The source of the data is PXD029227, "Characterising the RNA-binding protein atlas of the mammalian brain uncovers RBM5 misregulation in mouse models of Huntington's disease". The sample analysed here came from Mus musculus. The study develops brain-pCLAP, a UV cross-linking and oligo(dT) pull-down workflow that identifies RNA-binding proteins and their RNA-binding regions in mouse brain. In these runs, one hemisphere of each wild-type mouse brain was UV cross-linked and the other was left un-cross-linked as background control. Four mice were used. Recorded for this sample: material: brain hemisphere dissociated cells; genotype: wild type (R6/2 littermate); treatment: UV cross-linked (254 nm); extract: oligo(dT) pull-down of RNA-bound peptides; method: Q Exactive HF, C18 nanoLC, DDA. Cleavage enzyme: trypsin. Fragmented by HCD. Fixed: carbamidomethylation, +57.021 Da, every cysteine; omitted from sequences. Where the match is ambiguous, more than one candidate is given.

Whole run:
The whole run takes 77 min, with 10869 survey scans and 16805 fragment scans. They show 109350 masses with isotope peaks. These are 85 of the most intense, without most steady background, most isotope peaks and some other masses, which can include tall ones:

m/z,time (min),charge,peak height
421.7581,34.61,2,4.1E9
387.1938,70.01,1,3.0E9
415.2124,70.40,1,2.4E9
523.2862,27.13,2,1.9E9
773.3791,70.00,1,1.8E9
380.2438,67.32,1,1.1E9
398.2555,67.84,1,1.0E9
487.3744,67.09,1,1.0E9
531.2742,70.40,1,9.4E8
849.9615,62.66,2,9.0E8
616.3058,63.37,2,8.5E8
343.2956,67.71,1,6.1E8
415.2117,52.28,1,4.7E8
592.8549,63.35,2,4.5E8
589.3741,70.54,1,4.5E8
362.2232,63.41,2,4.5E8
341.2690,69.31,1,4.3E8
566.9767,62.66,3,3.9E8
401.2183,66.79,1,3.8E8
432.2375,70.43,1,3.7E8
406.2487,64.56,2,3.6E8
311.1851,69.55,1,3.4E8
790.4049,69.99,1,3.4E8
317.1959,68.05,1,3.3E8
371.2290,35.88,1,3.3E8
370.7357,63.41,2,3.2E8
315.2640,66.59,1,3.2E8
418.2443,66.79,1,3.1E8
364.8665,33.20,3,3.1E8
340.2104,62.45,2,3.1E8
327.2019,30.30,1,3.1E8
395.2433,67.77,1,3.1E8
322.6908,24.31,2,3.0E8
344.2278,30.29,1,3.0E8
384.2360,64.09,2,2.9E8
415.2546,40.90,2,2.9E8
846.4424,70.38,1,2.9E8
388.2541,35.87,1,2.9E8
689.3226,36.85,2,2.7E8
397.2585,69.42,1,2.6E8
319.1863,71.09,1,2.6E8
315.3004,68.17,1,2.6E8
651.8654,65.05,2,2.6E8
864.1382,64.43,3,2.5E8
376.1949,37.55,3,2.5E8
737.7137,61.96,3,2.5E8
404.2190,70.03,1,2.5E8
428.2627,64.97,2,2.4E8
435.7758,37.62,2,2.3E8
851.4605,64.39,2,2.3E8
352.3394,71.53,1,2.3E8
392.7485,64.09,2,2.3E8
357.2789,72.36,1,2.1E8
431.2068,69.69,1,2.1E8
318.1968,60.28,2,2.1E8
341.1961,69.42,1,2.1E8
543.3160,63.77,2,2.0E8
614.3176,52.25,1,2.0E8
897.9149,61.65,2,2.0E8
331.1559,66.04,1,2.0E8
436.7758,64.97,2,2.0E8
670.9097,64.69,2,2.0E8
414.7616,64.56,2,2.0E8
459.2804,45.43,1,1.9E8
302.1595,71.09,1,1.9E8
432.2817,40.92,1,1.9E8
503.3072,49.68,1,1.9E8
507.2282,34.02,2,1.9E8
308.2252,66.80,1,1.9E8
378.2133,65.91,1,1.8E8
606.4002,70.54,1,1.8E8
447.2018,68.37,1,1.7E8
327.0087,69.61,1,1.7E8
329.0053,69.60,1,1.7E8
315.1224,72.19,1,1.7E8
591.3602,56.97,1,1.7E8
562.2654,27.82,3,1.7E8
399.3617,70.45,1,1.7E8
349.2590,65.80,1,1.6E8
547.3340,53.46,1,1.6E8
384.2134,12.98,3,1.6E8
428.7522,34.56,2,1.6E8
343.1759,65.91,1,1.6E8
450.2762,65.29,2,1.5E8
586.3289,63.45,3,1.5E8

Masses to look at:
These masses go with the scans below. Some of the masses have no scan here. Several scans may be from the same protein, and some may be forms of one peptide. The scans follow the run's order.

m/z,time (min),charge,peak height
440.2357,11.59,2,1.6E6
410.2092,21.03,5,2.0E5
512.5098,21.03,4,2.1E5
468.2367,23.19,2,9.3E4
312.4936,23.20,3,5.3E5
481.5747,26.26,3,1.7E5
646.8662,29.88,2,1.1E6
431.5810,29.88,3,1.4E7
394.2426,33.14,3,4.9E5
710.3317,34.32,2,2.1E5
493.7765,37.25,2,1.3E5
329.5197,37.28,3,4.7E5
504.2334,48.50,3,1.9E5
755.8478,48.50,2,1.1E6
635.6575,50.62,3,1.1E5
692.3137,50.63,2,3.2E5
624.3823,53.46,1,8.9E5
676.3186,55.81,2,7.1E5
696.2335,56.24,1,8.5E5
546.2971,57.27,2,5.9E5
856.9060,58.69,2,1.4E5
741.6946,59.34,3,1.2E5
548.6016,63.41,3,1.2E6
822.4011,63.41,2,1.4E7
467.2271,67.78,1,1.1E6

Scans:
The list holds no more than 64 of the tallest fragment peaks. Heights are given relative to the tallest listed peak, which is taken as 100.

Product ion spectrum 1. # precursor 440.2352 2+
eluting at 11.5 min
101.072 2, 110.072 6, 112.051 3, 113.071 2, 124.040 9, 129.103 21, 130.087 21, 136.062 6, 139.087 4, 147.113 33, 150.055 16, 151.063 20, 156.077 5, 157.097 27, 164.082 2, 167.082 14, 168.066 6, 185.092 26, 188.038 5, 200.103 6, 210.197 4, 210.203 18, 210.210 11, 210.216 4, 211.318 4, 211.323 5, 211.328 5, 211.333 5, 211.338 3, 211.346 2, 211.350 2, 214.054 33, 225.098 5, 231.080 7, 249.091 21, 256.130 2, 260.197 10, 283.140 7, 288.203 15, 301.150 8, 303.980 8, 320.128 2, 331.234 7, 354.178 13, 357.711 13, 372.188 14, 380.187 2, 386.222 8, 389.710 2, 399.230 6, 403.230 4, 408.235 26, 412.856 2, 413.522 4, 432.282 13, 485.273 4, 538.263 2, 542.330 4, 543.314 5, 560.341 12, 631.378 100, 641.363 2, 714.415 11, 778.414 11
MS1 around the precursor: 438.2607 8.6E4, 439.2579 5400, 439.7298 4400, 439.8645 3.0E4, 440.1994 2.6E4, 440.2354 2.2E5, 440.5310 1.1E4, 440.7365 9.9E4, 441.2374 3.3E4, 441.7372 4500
Possible peptides:
- TM[+15.9949]AQTAIK | high
Protein: CUGBP Elav-like family member 1 (Celf1, P28659)
Fragment ions:
mz,ion
147.113,y1
260.197,y2
331.234,y3
432.282,y4
560.341,y5
631.378,y6
778.414,y7
389.710,y7^2+
249.091,b2
320.128,b3
129.103,y1-H2O
130.087,y1-NH3
542.330,y5-H2O
543.314,y5-NH3
714.415,y7-CH4SO
357.711,y7-CH4SO^2+
185.092,b2-CH4SO
231.080,b2-H2O
256.130,b3-CH4SO
408.235,parent-CH4SO^2+
283.140,int(AQT-H2O)
301.150,int(AQT)
372.188,int(AQTA)
101.072,imm(Q)

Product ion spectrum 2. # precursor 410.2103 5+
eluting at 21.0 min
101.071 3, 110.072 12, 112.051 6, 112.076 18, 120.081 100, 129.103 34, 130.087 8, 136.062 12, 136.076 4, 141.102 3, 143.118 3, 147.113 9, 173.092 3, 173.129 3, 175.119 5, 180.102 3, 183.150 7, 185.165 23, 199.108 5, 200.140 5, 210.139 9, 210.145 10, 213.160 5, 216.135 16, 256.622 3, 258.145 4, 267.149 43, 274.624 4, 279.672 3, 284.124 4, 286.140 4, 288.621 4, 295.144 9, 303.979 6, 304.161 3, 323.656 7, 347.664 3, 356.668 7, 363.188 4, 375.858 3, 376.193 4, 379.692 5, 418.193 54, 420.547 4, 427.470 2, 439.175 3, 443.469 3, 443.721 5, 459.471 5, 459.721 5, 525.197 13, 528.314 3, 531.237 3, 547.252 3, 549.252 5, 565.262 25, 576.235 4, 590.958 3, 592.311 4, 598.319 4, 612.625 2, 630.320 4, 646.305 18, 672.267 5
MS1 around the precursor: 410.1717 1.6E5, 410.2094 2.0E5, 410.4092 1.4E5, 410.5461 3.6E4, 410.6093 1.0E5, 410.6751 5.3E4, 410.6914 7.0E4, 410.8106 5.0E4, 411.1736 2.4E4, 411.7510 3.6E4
Possible peptides:
- VLPGM[+15.9949]HHPIQM[+15.9949]KPADSEK | fairly high
Protein: CUGBP Elav-like family member 1 (Celf1, P28659)
Fragment ions:
mz,ion
147.113,y1
363.188,y3
549.252,y5
646.305,y6
323.656,y6^2+
630.320,y11^2+
420.547,y11^3+
213.160,b2
129.103,y1-H2O
130.087,y1-NH3
258.145,y2-H2O
173.092,y3-H2O^2+
531.237,y5-H2O
598.319,y11-CH4SO^2+
185.165,a2
101.071,imm(Q)
110.072,imm(H)

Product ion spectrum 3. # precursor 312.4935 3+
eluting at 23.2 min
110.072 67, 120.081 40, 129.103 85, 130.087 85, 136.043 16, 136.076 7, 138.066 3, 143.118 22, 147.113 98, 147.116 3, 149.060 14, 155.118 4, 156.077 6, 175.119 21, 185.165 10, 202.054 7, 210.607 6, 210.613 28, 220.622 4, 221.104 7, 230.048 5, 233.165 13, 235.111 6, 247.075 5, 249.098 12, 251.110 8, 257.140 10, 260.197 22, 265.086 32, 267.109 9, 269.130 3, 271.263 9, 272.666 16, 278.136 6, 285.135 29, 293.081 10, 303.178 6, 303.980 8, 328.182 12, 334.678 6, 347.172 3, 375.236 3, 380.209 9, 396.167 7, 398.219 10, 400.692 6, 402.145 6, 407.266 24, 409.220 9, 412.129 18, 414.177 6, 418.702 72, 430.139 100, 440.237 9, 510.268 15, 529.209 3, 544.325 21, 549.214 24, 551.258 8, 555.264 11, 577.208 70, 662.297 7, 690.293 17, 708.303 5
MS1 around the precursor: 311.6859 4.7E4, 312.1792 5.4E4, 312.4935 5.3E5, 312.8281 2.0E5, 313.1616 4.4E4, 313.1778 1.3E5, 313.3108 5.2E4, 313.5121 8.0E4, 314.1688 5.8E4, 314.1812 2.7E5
Possible peptides:
- VM[+31.9898]EHFIK | fairly high
Protein: Endoplasmic reticulum chaperone BiP (Hspa5, P20029)
Fragment ions:
mz,ion
147.113,y1
260.197,y2
407.266,y3
544.325,y4
272.666,y4^2+
418.702,y6^2+
529.209,b4
129.103,y1-H2O
130.087,y1-NH3
328.182,y5-H2O^2+
235.111,a2
396.167,int(EHF-H2O)
398.219,int(HFI)
412.129,int(M[+31.9898]EH-H2O)
414.177,int(EHF)
430.139,int(M[+31.9898]EH)
577.208,int(M[+31.9898]EHF)
110.072,imm(H)
120.081,imm(F)

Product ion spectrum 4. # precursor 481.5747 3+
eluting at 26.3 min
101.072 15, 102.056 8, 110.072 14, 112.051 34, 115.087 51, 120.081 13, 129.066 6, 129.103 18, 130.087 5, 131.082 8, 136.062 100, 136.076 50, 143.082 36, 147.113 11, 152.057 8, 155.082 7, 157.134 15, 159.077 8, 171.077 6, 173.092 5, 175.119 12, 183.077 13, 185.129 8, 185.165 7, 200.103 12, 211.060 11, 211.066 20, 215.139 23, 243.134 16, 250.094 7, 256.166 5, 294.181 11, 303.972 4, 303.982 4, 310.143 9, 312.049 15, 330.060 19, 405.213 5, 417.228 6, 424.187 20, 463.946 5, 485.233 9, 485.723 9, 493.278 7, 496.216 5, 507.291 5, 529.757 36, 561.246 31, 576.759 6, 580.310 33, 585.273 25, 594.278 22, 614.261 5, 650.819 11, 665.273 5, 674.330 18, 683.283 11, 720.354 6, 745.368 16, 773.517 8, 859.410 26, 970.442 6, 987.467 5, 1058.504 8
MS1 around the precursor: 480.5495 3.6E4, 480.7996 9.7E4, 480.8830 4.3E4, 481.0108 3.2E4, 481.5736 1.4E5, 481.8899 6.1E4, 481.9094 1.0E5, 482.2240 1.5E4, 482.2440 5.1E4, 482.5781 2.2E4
Possible peptides:
- AALEAQNALHNM[+31.9898]K | fairly high
Protein: CUGBP Elav-like family member 1 (Celf1, P28659)
Fragment ions:
mz,ion
147.113,y1
310.143,y2
424.187,y3
561.246,y4
674.330,y5
745.368,y6
859.410,y7
987.467,y8
1058.504,y9
529.757,y9^2+
594.278,y10^2+
650.819,y11^2+
143.082,b2
256.166,b3
129.103,y1-H2O
130.087,y1-NH3
970.442,y8-NH3
485.723,y8-NH3^2+
585.273,y10-H2O^2+
115.087,a2
101.072,imm(Q)
102.056,imm(E)
110.072,imm(H)

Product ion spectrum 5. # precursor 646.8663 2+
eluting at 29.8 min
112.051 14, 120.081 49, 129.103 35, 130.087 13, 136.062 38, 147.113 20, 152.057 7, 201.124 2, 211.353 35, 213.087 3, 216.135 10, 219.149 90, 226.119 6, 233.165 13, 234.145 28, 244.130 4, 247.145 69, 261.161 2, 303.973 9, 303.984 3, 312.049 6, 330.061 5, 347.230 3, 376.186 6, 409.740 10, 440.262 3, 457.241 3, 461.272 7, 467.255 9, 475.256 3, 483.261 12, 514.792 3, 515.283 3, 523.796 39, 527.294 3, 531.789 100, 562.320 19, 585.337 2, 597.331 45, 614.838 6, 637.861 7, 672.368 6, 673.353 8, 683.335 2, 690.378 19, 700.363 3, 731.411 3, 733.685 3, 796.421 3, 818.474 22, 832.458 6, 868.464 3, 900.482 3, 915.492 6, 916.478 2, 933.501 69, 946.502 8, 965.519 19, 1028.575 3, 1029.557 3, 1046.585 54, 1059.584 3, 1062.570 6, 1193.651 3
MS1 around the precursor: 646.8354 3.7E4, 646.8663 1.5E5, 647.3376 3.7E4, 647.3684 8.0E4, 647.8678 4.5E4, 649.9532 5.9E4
Possible peptides:
- VFIDKQTNLSK | high
Protein: CUGBP Elav-like family member 1 (Celf1, P28659) (or a close relative)
Fragment ions:
mz,ion
147.113,y1
234.145,y2
347.230,y3
461.272,y4
562.320,y5
690.378,y6
818.474,y7
409.740,y7^2+
933.501,y8
467.255,y8^2+
1046.585,y9
523.796,y9^2+
1193.651,y10
597.331,y10^2+
247.145,b2
475.256,b4
731.411,b6
832.458,b7
946.502,b8
1059.584,b9
129.103,y1-H2O
130.087,y1-NH3
216.135,y2-H2O
672.368,y6-H2O
673.353,y6-NH3
915.492,y8-H2O
916.478,y8-NH3
1028.575,y9-H2O
1029.557,y9-NH3
514.792,y9-H2O^2+
515.283,y9-NH3^2+
457.241,b4-H2O
585.337,b5-H2O
219.149,a2
637.861,parent-H2O^2+
201.124,int(LS)
233.165,int(FI-CO)
244.130,int(DK)
261.161,int(FI)
376.186,int(FID)
120.081,imm(F)
Another precursor seems to contribute: ETPPGGNLSPAPR (2+, m/z 646.84): y4 440.262, y5 527.294, y9 868.464, y10 965.519, y11 1062.570

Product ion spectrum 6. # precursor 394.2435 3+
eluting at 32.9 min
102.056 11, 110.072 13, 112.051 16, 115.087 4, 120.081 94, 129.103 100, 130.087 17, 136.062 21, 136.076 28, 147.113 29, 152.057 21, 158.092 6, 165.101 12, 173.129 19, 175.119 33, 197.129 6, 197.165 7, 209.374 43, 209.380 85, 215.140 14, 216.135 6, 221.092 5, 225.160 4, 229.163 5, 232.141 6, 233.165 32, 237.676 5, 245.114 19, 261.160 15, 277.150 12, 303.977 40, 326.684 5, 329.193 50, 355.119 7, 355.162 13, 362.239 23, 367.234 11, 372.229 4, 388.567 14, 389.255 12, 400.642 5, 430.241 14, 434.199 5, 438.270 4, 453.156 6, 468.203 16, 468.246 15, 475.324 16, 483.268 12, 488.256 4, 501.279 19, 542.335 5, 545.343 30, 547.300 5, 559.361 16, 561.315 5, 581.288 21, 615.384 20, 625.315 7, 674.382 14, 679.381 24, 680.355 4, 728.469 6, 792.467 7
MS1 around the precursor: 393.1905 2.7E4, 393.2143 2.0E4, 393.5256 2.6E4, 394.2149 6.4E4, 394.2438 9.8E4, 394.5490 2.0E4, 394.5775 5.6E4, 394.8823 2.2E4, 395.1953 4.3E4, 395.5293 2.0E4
Possible peptides:
- KLFIGM[+15.9949]ISKK | high
Protein: CUGBP Elav-like family member 1 (Celf1, P28659)
Fragment ions:
mz,ion
147.113,y1
362.239,y3
475.324,y4
679.381,y6
792.467,y7
389.255,b3
559.361,b5
129.103,y1-H2O
130.087,y1-NH3
229.163,y4-H2O^2+
615.384,y6-CH4SO
728.469,y7-CH4SO
225.160,b2-NH3
372.229,b3-NH3
542.335,b5-NH3
388.567,parent-NH3^3+
120.081,imm(F)
Another precursor seems to contribute: GCHLLVATPGR (3+, m/z 394.21): y1 175.119, y2 232.141, y3 329.193, b3 355.119, y4 430.241, b4 468.203, y5 501.279, b5 581.288, b6 680.355

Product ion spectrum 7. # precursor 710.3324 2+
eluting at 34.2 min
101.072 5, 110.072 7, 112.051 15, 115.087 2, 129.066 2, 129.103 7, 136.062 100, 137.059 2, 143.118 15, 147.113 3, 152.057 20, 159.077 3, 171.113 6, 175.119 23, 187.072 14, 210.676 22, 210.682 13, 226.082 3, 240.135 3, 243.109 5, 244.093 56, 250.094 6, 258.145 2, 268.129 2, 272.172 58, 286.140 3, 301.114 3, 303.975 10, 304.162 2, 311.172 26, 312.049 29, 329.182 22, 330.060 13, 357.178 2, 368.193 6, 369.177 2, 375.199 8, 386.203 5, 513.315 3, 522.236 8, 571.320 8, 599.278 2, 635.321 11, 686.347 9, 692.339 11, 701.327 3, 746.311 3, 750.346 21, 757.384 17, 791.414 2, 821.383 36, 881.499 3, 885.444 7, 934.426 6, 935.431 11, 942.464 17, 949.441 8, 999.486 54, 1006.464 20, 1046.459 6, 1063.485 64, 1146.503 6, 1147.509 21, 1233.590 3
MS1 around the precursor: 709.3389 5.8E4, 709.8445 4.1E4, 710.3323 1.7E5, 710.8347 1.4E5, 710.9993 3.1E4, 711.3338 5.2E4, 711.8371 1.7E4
Possible peptides:
- ADGLGGQADLM[+15.9949]AER | high
Protein: Synaptic vesicle glycoprotein 2B (Sv2b, Q8BG39)
Fragment ions:
mz,ion
175.119,y1
304.162,y2
375.199,y3
522.236,y4
635.321,y5
750.346,y6
821.383,y7
949.441,y8
1006.464,y9
1063.485,y10
1233.590,y12
187.072,b2
244.093,b3
357.178,b4
599.278,b7
571.320,y5-CH4SO
686.347,y6-CH4SO
757.384,y7-CH4SO
885.444,y8-CH4SO
942.464,y9-CH4SO
999.486,y10-CH4SO
1046.459,y10-NH3
226.082,b3-H2O
159.077,a2
329.182,a4
701.327,parent-H2O^2+
243.109,int(GGQ)
286.140,int(DGL)
101.072,imm(Q)

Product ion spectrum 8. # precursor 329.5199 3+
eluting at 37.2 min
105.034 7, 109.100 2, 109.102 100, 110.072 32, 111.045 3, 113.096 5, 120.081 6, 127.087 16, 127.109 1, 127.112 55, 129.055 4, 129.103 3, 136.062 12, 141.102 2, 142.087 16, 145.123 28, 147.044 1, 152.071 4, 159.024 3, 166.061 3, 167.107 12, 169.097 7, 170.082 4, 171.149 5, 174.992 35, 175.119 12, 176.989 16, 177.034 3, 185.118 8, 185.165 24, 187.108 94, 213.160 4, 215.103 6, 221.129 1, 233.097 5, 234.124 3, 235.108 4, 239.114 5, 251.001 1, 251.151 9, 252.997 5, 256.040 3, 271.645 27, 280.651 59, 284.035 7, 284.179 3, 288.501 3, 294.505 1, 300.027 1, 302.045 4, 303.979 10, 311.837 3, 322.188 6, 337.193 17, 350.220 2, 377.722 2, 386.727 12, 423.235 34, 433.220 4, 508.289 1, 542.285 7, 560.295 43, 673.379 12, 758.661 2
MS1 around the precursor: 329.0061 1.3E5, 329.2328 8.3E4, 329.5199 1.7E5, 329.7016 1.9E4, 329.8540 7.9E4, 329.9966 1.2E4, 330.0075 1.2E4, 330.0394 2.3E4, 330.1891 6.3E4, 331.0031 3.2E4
Possible peptides:
- DVVLHTFR | high
Protein: Haloacid dehalogenase-like hydrolase domain-containing protein 3 (Hdhd3, Q9CYW4)
Fragment ions:
mz,ion
175.119,y1
322.188,y2
423.235,y3
560.295,y4
280.651,y4^2+
673.379,y5
337.193,y5^2+
386.727,y6^2+
215.103,b2
542.285,y4-H2O
271.645,y4-H2O^2+
377.722,y6-H2O^2+
187.108,a2
185.165,int(VL-CO)
213.160,int(VL)
239.114,int(HT)
251.151,int(LH)
350.220,int(VLH)
110.072,imm(H)
120.081,imm(F)

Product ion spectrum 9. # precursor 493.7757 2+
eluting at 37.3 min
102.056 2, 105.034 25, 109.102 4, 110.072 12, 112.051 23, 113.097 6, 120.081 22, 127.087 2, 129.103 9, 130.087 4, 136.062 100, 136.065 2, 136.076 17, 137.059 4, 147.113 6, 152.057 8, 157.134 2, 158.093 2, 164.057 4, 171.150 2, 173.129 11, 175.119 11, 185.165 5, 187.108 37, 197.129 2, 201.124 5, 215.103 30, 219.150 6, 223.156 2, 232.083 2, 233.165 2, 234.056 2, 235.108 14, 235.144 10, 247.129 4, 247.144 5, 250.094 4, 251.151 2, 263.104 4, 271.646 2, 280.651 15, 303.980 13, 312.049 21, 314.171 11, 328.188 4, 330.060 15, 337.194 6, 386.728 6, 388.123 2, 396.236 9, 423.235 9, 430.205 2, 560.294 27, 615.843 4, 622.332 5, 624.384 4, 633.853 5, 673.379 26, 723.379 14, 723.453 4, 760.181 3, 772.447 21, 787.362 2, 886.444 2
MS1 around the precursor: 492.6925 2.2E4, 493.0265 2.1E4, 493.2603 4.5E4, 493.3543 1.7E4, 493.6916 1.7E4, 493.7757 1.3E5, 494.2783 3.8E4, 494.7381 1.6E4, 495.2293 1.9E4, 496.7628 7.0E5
The same neutral mass as scan 8, in a different charge state and at about the same time. Shared peaks include that scan's b2, y1, y3, y4, y4^2+, y5, y5^2+ and y6^2+.
Possible peptides:
- DVVLHTFR | high
Protein: Haloacid dehalogenase-like hydrolase domain-containing protein 3 (Hdhd3, Q9CYW4)
Fragment ions:
mz,ion
175.119,y1
423.235,y3
560.294,y4
280.651,y4^2+
673.379,y5
337.194,y5^2+
772.447,y6
386.728,y6^2+
215.103,b2
314.171,b3
158.093,y1-NH3
271.646,y4-H2O^2+
328.188,y5-H2O^2+
187.108,a2
110.072,imm(H)
120.081,imm(F)

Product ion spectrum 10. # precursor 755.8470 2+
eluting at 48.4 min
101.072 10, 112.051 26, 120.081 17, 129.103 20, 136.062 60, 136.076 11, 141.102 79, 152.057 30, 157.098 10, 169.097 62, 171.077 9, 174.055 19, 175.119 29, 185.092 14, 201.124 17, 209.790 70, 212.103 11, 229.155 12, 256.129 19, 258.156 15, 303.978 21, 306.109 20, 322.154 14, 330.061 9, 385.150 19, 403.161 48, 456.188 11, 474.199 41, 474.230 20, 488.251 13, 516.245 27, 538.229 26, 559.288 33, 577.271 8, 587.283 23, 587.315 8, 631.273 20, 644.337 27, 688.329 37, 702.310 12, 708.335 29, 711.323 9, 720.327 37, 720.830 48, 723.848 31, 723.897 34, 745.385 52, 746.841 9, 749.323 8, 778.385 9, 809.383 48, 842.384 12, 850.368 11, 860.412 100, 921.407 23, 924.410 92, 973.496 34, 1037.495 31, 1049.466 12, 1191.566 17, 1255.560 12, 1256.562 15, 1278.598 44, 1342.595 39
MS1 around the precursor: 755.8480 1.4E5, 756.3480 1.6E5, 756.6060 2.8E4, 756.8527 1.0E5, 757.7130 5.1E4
Possible peptides:
- APSW[+31.9898]IDTGLSEM[+15.9949]R | fairly high
Protein: Alpha-crystallin B chain (Cryab, P23927)
Fragment ions:
mz,ion
175.119,y1
322.154,y2
538.229,y4
708.335,y6
809.383,y7
924.410,y8
1037.495,y9
1255.560,y10
1342.595,y11
720.327,y12^2+
169.097,b2
256.129,b3
474.199,b4
587.283,b5
702.310,b6
258.156,y2-CH4SO
474.230,y4-CH4SO
587.315,y5-CH4SO
644.337,y6-CH4SO
745.385,y7-CH4SO
860.412,y8-CH4SO
973.496,y9-CH4SO
1191.566,y10-CH4SO
1278.598,y11-CH4SO
688.329,y12-CH4SO^2+
711.323,y12-H2O^2+
456.188,b4-H2O
141.102,a2
559.288,a5
723.848,parent-CH4SO^2+
746.841,parent-H2O^2+
385.150,int(PSW[+31.9898]-H2O)
403.161,int(PSW[+31.9898])
516.245,int(PSW[+31.9898]I)
631.273,int(PSW[+31.9898]ID)
720.830,y12^2+ 13C
1256.562,y10 13C

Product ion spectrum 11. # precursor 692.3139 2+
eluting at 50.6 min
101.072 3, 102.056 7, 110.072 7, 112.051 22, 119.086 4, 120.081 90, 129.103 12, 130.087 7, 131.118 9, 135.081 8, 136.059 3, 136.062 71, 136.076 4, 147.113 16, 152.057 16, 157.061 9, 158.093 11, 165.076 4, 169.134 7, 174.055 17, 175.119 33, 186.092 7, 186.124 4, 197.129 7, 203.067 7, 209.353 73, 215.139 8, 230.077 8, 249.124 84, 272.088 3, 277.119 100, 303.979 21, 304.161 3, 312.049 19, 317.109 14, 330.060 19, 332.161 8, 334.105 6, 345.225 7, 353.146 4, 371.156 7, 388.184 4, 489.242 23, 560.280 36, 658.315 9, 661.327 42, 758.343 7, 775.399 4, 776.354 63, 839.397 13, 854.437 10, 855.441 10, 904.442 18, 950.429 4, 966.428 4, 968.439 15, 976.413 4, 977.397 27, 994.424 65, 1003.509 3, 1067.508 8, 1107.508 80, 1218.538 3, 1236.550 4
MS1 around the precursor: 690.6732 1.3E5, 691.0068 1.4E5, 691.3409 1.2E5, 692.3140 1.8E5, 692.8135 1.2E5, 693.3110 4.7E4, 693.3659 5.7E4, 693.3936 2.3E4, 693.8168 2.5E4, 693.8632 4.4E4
Possible peptides:
- FEIW[+31.9898]DTAGQER | fairly high
Protein: Ras-related protein Rab-5C (Rab5c, P35278) (or a close relative)
Fragment ions:
mz,ion
175.119,y1
304.161,y2
489.242,y4
560.280,y5
661.327,y6
776.354,y7
994.424,y8
1107.508,y9
1236.550,y10
277.119,b2
158.093,y1-NH3
758.343,y7-H2O
976.413,y8-H2O
977.397,y8-NH3
1218.538,y10-H2O
249.124,a2
332.161,int(IW[+31.9898])
334.105,int(W[+31.9898]D)
101.072,imm(Q)
102.056,imm(E)
120.081,imm(F)

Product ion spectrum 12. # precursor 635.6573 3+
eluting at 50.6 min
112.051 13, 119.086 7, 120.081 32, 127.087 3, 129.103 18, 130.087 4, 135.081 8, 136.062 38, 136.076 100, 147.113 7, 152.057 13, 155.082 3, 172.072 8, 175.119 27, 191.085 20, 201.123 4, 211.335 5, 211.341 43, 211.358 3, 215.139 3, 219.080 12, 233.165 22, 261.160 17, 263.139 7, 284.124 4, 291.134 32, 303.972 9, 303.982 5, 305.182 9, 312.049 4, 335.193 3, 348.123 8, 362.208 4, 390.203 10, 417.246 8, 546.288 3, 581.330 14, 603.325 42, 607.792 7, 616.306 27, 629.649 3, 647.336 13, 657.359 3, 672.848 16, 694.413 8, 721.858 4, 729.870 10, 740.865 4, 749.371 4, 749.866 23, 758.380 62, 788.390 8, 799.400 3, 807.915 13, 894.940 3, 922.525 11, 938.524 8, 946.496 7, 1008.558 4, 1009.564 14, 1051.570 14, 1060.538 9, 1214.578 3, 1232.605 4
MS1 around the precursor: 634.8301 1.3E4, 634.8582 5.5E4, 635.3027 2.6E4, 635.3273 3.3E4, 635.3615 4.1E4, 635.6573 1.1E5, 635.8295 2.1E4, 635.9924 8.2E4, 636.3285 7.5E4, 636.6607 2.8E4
Possible peptides:
- [+27.9949]-VYVGNLGNNGNKTELER | fairly high
Protein: Serine/arginine-rich splicing factor 3 (Srsf3, P84104)
Fragment ions:
mz,ion
175.119,y1
417.246,y3
546.288,y4
647.336,y5
946.496,y8
1060.538,y9
616.306,y11^2+
672.848,y12^2+
729.870,y13^2+
758.380,y14^2+
807.915,y15^2+
291.134,b2
390.203,b3
1214.578,y11-NH3
607.792,y11-NH3^2+
749.371,y14-H2O^2+
749.866,y14-NH3^2+
799.400,y15-NH3^2+
263.139,a2
362.208,a3
629.649,parent-H2O^3+
172.072,int(GN)
136.076,imm(Y)

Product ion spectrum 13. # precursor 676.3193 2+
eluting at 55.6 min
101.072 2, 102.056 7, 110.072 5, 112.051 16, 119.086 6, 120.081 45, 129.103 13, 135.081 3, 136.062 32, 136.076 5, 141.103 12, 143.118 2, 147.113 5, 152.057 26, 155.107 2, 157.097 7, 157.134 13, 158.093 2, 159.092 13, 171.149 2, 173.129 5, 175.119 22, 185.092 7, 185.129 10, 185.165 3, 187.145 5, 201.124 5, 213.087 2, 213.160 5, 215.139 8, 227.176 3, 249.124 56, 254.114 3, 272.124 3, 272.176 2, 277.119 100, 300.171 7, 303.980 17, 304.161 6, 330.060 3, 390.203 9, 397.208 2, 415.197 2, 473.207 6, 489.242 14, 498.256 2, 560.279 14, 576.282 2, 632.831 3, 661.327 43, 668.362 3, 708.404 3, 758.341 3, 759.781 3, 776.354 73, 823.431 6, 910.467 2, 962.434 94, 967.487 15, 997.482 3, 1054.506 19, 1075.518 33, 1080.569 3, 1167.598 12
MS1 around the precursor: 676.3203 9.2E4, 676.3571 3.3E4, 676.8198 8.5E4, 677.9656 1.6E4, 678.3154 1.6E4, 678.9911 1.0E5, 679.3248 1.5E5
Compared with scan 11, this peptide measures about 31.99 Da lighter. Recurring here: that scan's b2, y1, y2, y4, y5, y6 and y7. Moved by the same mass: scan 11's y8 to 962.434, y9 to 1075.518.
Possible peptides:
- FEIWDTAGQER | high
Protein: Ras-related protein Rab-5C (Rab5c, P35278) (or a close relative)
Fragment ions:
mz,ion
175.119,y1
304.161,y2
489.242,y4
560.279,y5
661.327,y6
776.354,y7
962.434,y8
1075.518,y9
277.119,b2
390.203,b3
576.282,b4
158.093,y1-NH3
415.197,y3-NH3
758.341,y7-H2O
473.207,y8-NH3^2+
249.124,a2
272.176,int(IW-CO)
300.171,int(IW)
101.072,imm(Q)
102.056,imm(E)
120.081,imm(F)
159.092,imm(W)

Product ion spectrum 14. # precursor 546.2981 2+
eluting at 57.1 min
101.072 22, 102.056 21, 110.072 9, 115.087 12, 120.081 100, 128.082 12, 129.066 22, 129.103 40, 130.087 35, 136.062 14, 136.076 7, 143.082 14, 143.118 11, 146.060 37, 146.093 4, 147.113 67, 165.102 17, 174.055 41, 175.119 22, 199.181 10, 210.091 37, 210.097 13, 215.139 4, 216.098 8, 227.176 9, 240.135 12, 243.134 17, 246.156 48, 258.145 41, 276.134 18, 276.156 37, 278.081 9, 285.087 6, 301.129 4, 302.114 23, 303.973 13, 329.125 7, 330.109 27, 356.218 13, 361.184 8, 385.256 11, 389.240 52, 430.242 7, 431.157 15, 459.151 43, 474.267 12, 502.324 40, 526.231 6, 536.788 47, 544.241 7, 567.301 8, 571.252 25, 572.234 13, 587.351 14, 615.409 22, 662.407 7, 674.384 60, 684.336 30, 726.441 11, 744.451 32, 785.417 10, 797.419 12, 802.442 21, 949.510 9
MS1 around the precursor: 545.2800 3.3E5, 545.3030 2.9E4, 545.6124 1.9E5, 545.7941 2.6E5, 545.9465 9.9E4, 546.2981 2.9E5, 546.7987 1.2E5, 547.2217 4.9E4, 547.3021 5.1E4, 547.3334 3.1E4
Possible peptides:
- AAFQSLLDAR | high
Protein: COMM domain-containing protein 3 (Commd3, Q63829)
Fragment ions:
mz,ion
175.119,y1
246.156,y2
361.184,y3
474.267,y4
587.351,y5
674.384,y6
802.442,y7
949.510,y8
143.082,b2
785.417,y7-NH3
115.087,a2
101.072,imm(Q)
120.081,imm(F)

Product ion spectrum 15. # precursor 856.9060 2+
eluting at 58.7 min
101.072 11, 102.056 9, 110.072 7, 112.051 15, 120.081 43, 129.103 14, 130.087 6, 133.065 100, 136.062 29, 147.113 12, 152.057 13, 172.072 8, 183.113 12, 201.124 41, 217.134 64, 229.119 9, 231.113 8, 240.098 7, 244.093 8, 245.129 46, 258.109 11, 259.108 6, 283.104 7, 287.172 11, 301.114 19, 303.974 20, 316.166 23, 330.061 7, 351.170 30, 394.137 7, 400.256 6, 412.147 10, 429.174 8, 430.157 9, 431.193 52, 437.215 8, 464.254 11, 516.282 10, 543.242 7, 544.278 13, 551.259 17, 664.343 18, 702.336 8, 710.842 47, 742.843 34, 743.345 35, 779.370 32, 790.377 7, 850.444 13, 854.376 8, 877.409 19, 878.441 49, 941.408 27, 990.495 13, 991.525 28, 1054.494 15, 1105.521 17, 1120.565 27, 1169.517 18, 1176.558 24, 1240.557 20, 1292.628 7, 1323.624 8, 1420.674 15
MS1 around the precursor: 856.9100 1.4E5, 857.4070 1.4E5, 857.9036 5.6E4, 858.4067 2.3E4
Possible peptides:
- EVPFADLSNM[+15.9949]EIGM[+15.9949]K | fairly high
Protein: Scaffold protein ILK (Ilk, O55222)
Fragment ions:
mz,ion
147.113,y1
351.170,y3
464.254,y4
854.376,y7
941.408,y8
1054.494,y9
1169.517,y10
1240.557,y11
742.843,y13^2+
229.119,b2
544.278,b5
129.103,y1-H2O
130.087,y1-NH3
287.172,y3-CH4SO
400.256,y4-CH4SO
790.377,y7-CH4SO
877.409,y8-CH4SO
990.495,y9-CH4SO
1105.521,y10-CH4SO
1176.558,y11-CH4SO
1323.624,y12-CH4SO
1420.674,y13-CH4SO
710.842,y13-CH4SO^2+
102.056,a1
201.124,a2
516.282,a5
316.166,int(PFA)
431.193,int(PFAD)
120.081,imm(F)
743.345,y13^2+ 13C

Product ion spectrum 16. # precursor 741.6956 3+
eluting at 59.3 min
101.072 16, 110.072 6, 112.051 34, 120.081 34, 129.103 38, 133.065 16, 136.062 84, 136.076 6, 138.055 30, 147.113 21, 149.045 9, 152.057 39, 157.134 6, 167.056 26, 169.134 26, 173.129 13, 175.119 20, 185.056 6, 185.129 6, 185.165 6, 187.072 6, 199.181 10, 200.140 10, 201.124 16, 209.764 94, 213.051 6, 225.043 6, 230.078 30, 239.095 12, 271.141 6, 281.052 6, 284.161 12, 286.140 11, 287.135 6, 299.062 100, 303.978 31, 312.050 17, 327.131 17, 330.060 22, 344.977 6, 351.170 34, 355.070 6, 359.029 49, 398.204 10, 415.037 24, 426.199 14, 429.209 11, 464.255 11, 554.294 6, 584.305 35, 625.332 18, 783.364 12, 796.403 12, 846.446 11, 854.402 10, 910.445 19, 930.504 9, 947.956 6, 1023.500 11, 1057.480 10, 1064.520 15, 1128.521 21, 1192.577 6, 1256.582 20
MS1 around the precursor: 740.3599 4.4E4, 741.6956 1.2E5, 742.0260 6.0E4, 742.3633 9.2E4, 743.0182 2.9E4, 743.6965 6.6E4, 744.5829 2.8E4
Possible peptides:
- DNPVSAQAAIQSMNGFQIGM[+15.9949]K | high
Protein: CUGBP Elav-like family member 1 (Celf1, P28659)
Fragment ions:
mz,ion
147.113,y1
351.170,y3
464.255,y4
796.403,y7
910.445,y8
1128.521,y10
1256.582,y11
230.078,b2
327.131,b3
426.199,b4
783.364,b8
854.402,b9
129.103,y1-H2O
846.446,y8-CH4SO
1064.520,y10-CH4SO
1192.577,y11-CH4SO
213.051,b2-NH3
398.204,a4
271.141,int(AQA)
284.161,int(PVS)
287.135,int(SAQ)
554.294,int(PVSAQA)
101.072,imm(Q)
120.081,imm(F)

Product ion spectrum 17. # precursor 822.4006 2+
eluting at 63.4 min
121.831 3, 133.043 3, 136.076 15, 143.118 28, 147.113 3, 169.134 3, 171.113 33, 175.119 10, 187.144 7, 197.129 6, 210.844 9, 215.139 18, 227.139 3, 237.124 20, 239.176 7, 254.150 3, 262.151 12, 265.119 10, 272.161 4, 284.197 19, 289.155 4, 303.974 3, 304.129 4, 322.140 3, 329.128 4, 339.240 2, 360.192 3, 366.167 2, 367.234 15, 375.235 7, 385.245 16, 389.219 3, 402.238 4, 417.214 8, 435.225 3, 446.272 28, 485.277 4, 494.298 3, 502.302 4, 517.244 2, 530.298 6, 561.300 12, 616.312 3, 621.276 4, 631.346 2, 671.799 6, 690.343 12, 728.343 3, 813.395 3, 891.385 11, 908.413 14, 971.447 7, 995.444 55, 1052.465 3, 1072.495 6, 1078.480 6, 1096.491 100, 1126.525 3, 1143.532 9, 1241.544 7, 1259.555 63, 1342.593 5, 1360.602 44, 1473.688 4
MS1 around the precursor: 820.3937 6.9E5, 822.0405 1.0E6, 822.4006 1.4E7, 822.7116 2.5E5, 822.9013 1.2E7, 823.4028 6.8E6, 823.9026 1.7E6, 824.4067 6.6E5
Possible peptides:
- GLLTYTSW[+31.9898]EDALSR | fairly high
Protein: NADH-ubiquinone oxidoreductase 75 kDa subunit, mitochondrial (Ndufs1, Q91VD9)
Fragment ions:
mz,ion
175.119,y1
262.151,y2
375.235,y3
446.272,y4
561.300,y5
690.343,y6
908.413,y7
995.444,y8
1096.491,y9
1259.555,y10
1360.602,y11
1473.688,y12
171.113,b2
284.197,b3
385.245,b4
891.385,y7-NH3
1078.480,y9-H2O
1241.544,y10-H2O
621.276,y10-H2O^2+
1342.593,y11-H2O
671.799,y11-H2O^2+
728.343,y12-H2O^2+
367.234,b4-H2O
530.298,b5-H2O
631.346,b6-H2O
143.118,a2
813.395,parent-H2O^2+
187.144,int(LT-CO)
197.129,int(LT-H2O)
215.139,int(LT)
237.124,int(TY-CO)
254.150,int(ALS-H2O)
265.119,int(TY)
272.161,int(ALS)
366.167,int(TYT)
136.076,imm(Y)

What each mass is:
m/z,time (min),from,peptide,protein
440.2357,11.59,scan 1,TM[+15.9949]AQTAIK,Celf1
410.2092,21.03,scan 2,VLPGM[+15.9949]HHPIQM[+15.9949]KPADSEK,Celf1
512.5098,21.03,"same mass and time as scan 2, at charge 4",VLPGM[+15.9949]HHPIQM[+15.9949]KPADSEK,Celf1
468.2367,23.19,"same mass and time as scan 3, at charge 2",VM[+31.9898]EHFIK,Hspa5
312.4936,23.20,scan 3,VM[+31.9898]EHFIK,Hspa5
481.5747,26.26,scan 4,AALEAQNALHNM[+31.9898]K,Celf1
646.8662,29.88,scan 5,VFIDKQTNLSK,Celf1 (or a close relative)
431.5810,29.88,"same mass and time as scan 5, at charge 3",VFIDKQTNLSK,Celf1 (or a close relative)
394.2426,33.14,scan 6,KLFIGM[+15.9949]ISKK,Celf1
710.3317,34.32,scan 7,ADGLGGQADLM[+15.9949]AER,Sv2b
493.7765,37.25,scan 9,DVVLHTFR,Hdhd3
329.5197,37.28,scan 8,DVVLHTFR,Hdhd3
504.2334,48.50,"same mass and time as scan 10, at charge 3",APSW[+31.9898]IDTGLSEM[+15.9949]R,Cryab
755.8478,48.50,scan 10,APSW[+31.9898]IDTGLSEM[+15.9949]R,Cryab
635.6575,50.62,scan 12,[+27.9949]-VYVGNLGNNGNKTELER,Srsf3
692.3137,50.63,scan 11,FEIW[+31.9898]DTAGQER,Rab5c (or a close relative)
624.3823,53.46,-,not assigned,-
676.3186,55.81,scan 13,FEIWDTAGQER,Rab5c (or a close relative)
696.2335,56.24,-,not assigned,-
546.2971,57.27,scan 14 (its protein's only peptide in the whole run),AAFQSLLDAR,Commd3 (rests on one peptide)
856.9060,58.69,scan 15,EVPFADLSNM[+15.9949]EIGM[+15.9949]K,Ilk
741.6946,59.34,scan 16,DNPVSAQAAIQSMNGFQIGM[+15.9949]K,Celf1
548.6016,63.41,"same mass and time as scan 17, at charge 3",GLLTYTSW[+31.9898]EDALSR,Ndufs1
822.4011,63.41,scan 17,GLLTYTSW[+31.9898]EDALSR,Ndufs1
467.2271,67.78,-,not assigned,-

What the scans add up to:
- Scans 1, 2, 4, 5, 6 and 16: 6 peptides of CUGBP Elav-like family member 1 (Celf1, P28659). These scans cover residues 71-101, 109-118, 159-166, 432-442 and 450-470 of its 486 residues. 1 of the peptides could also come from a close relative.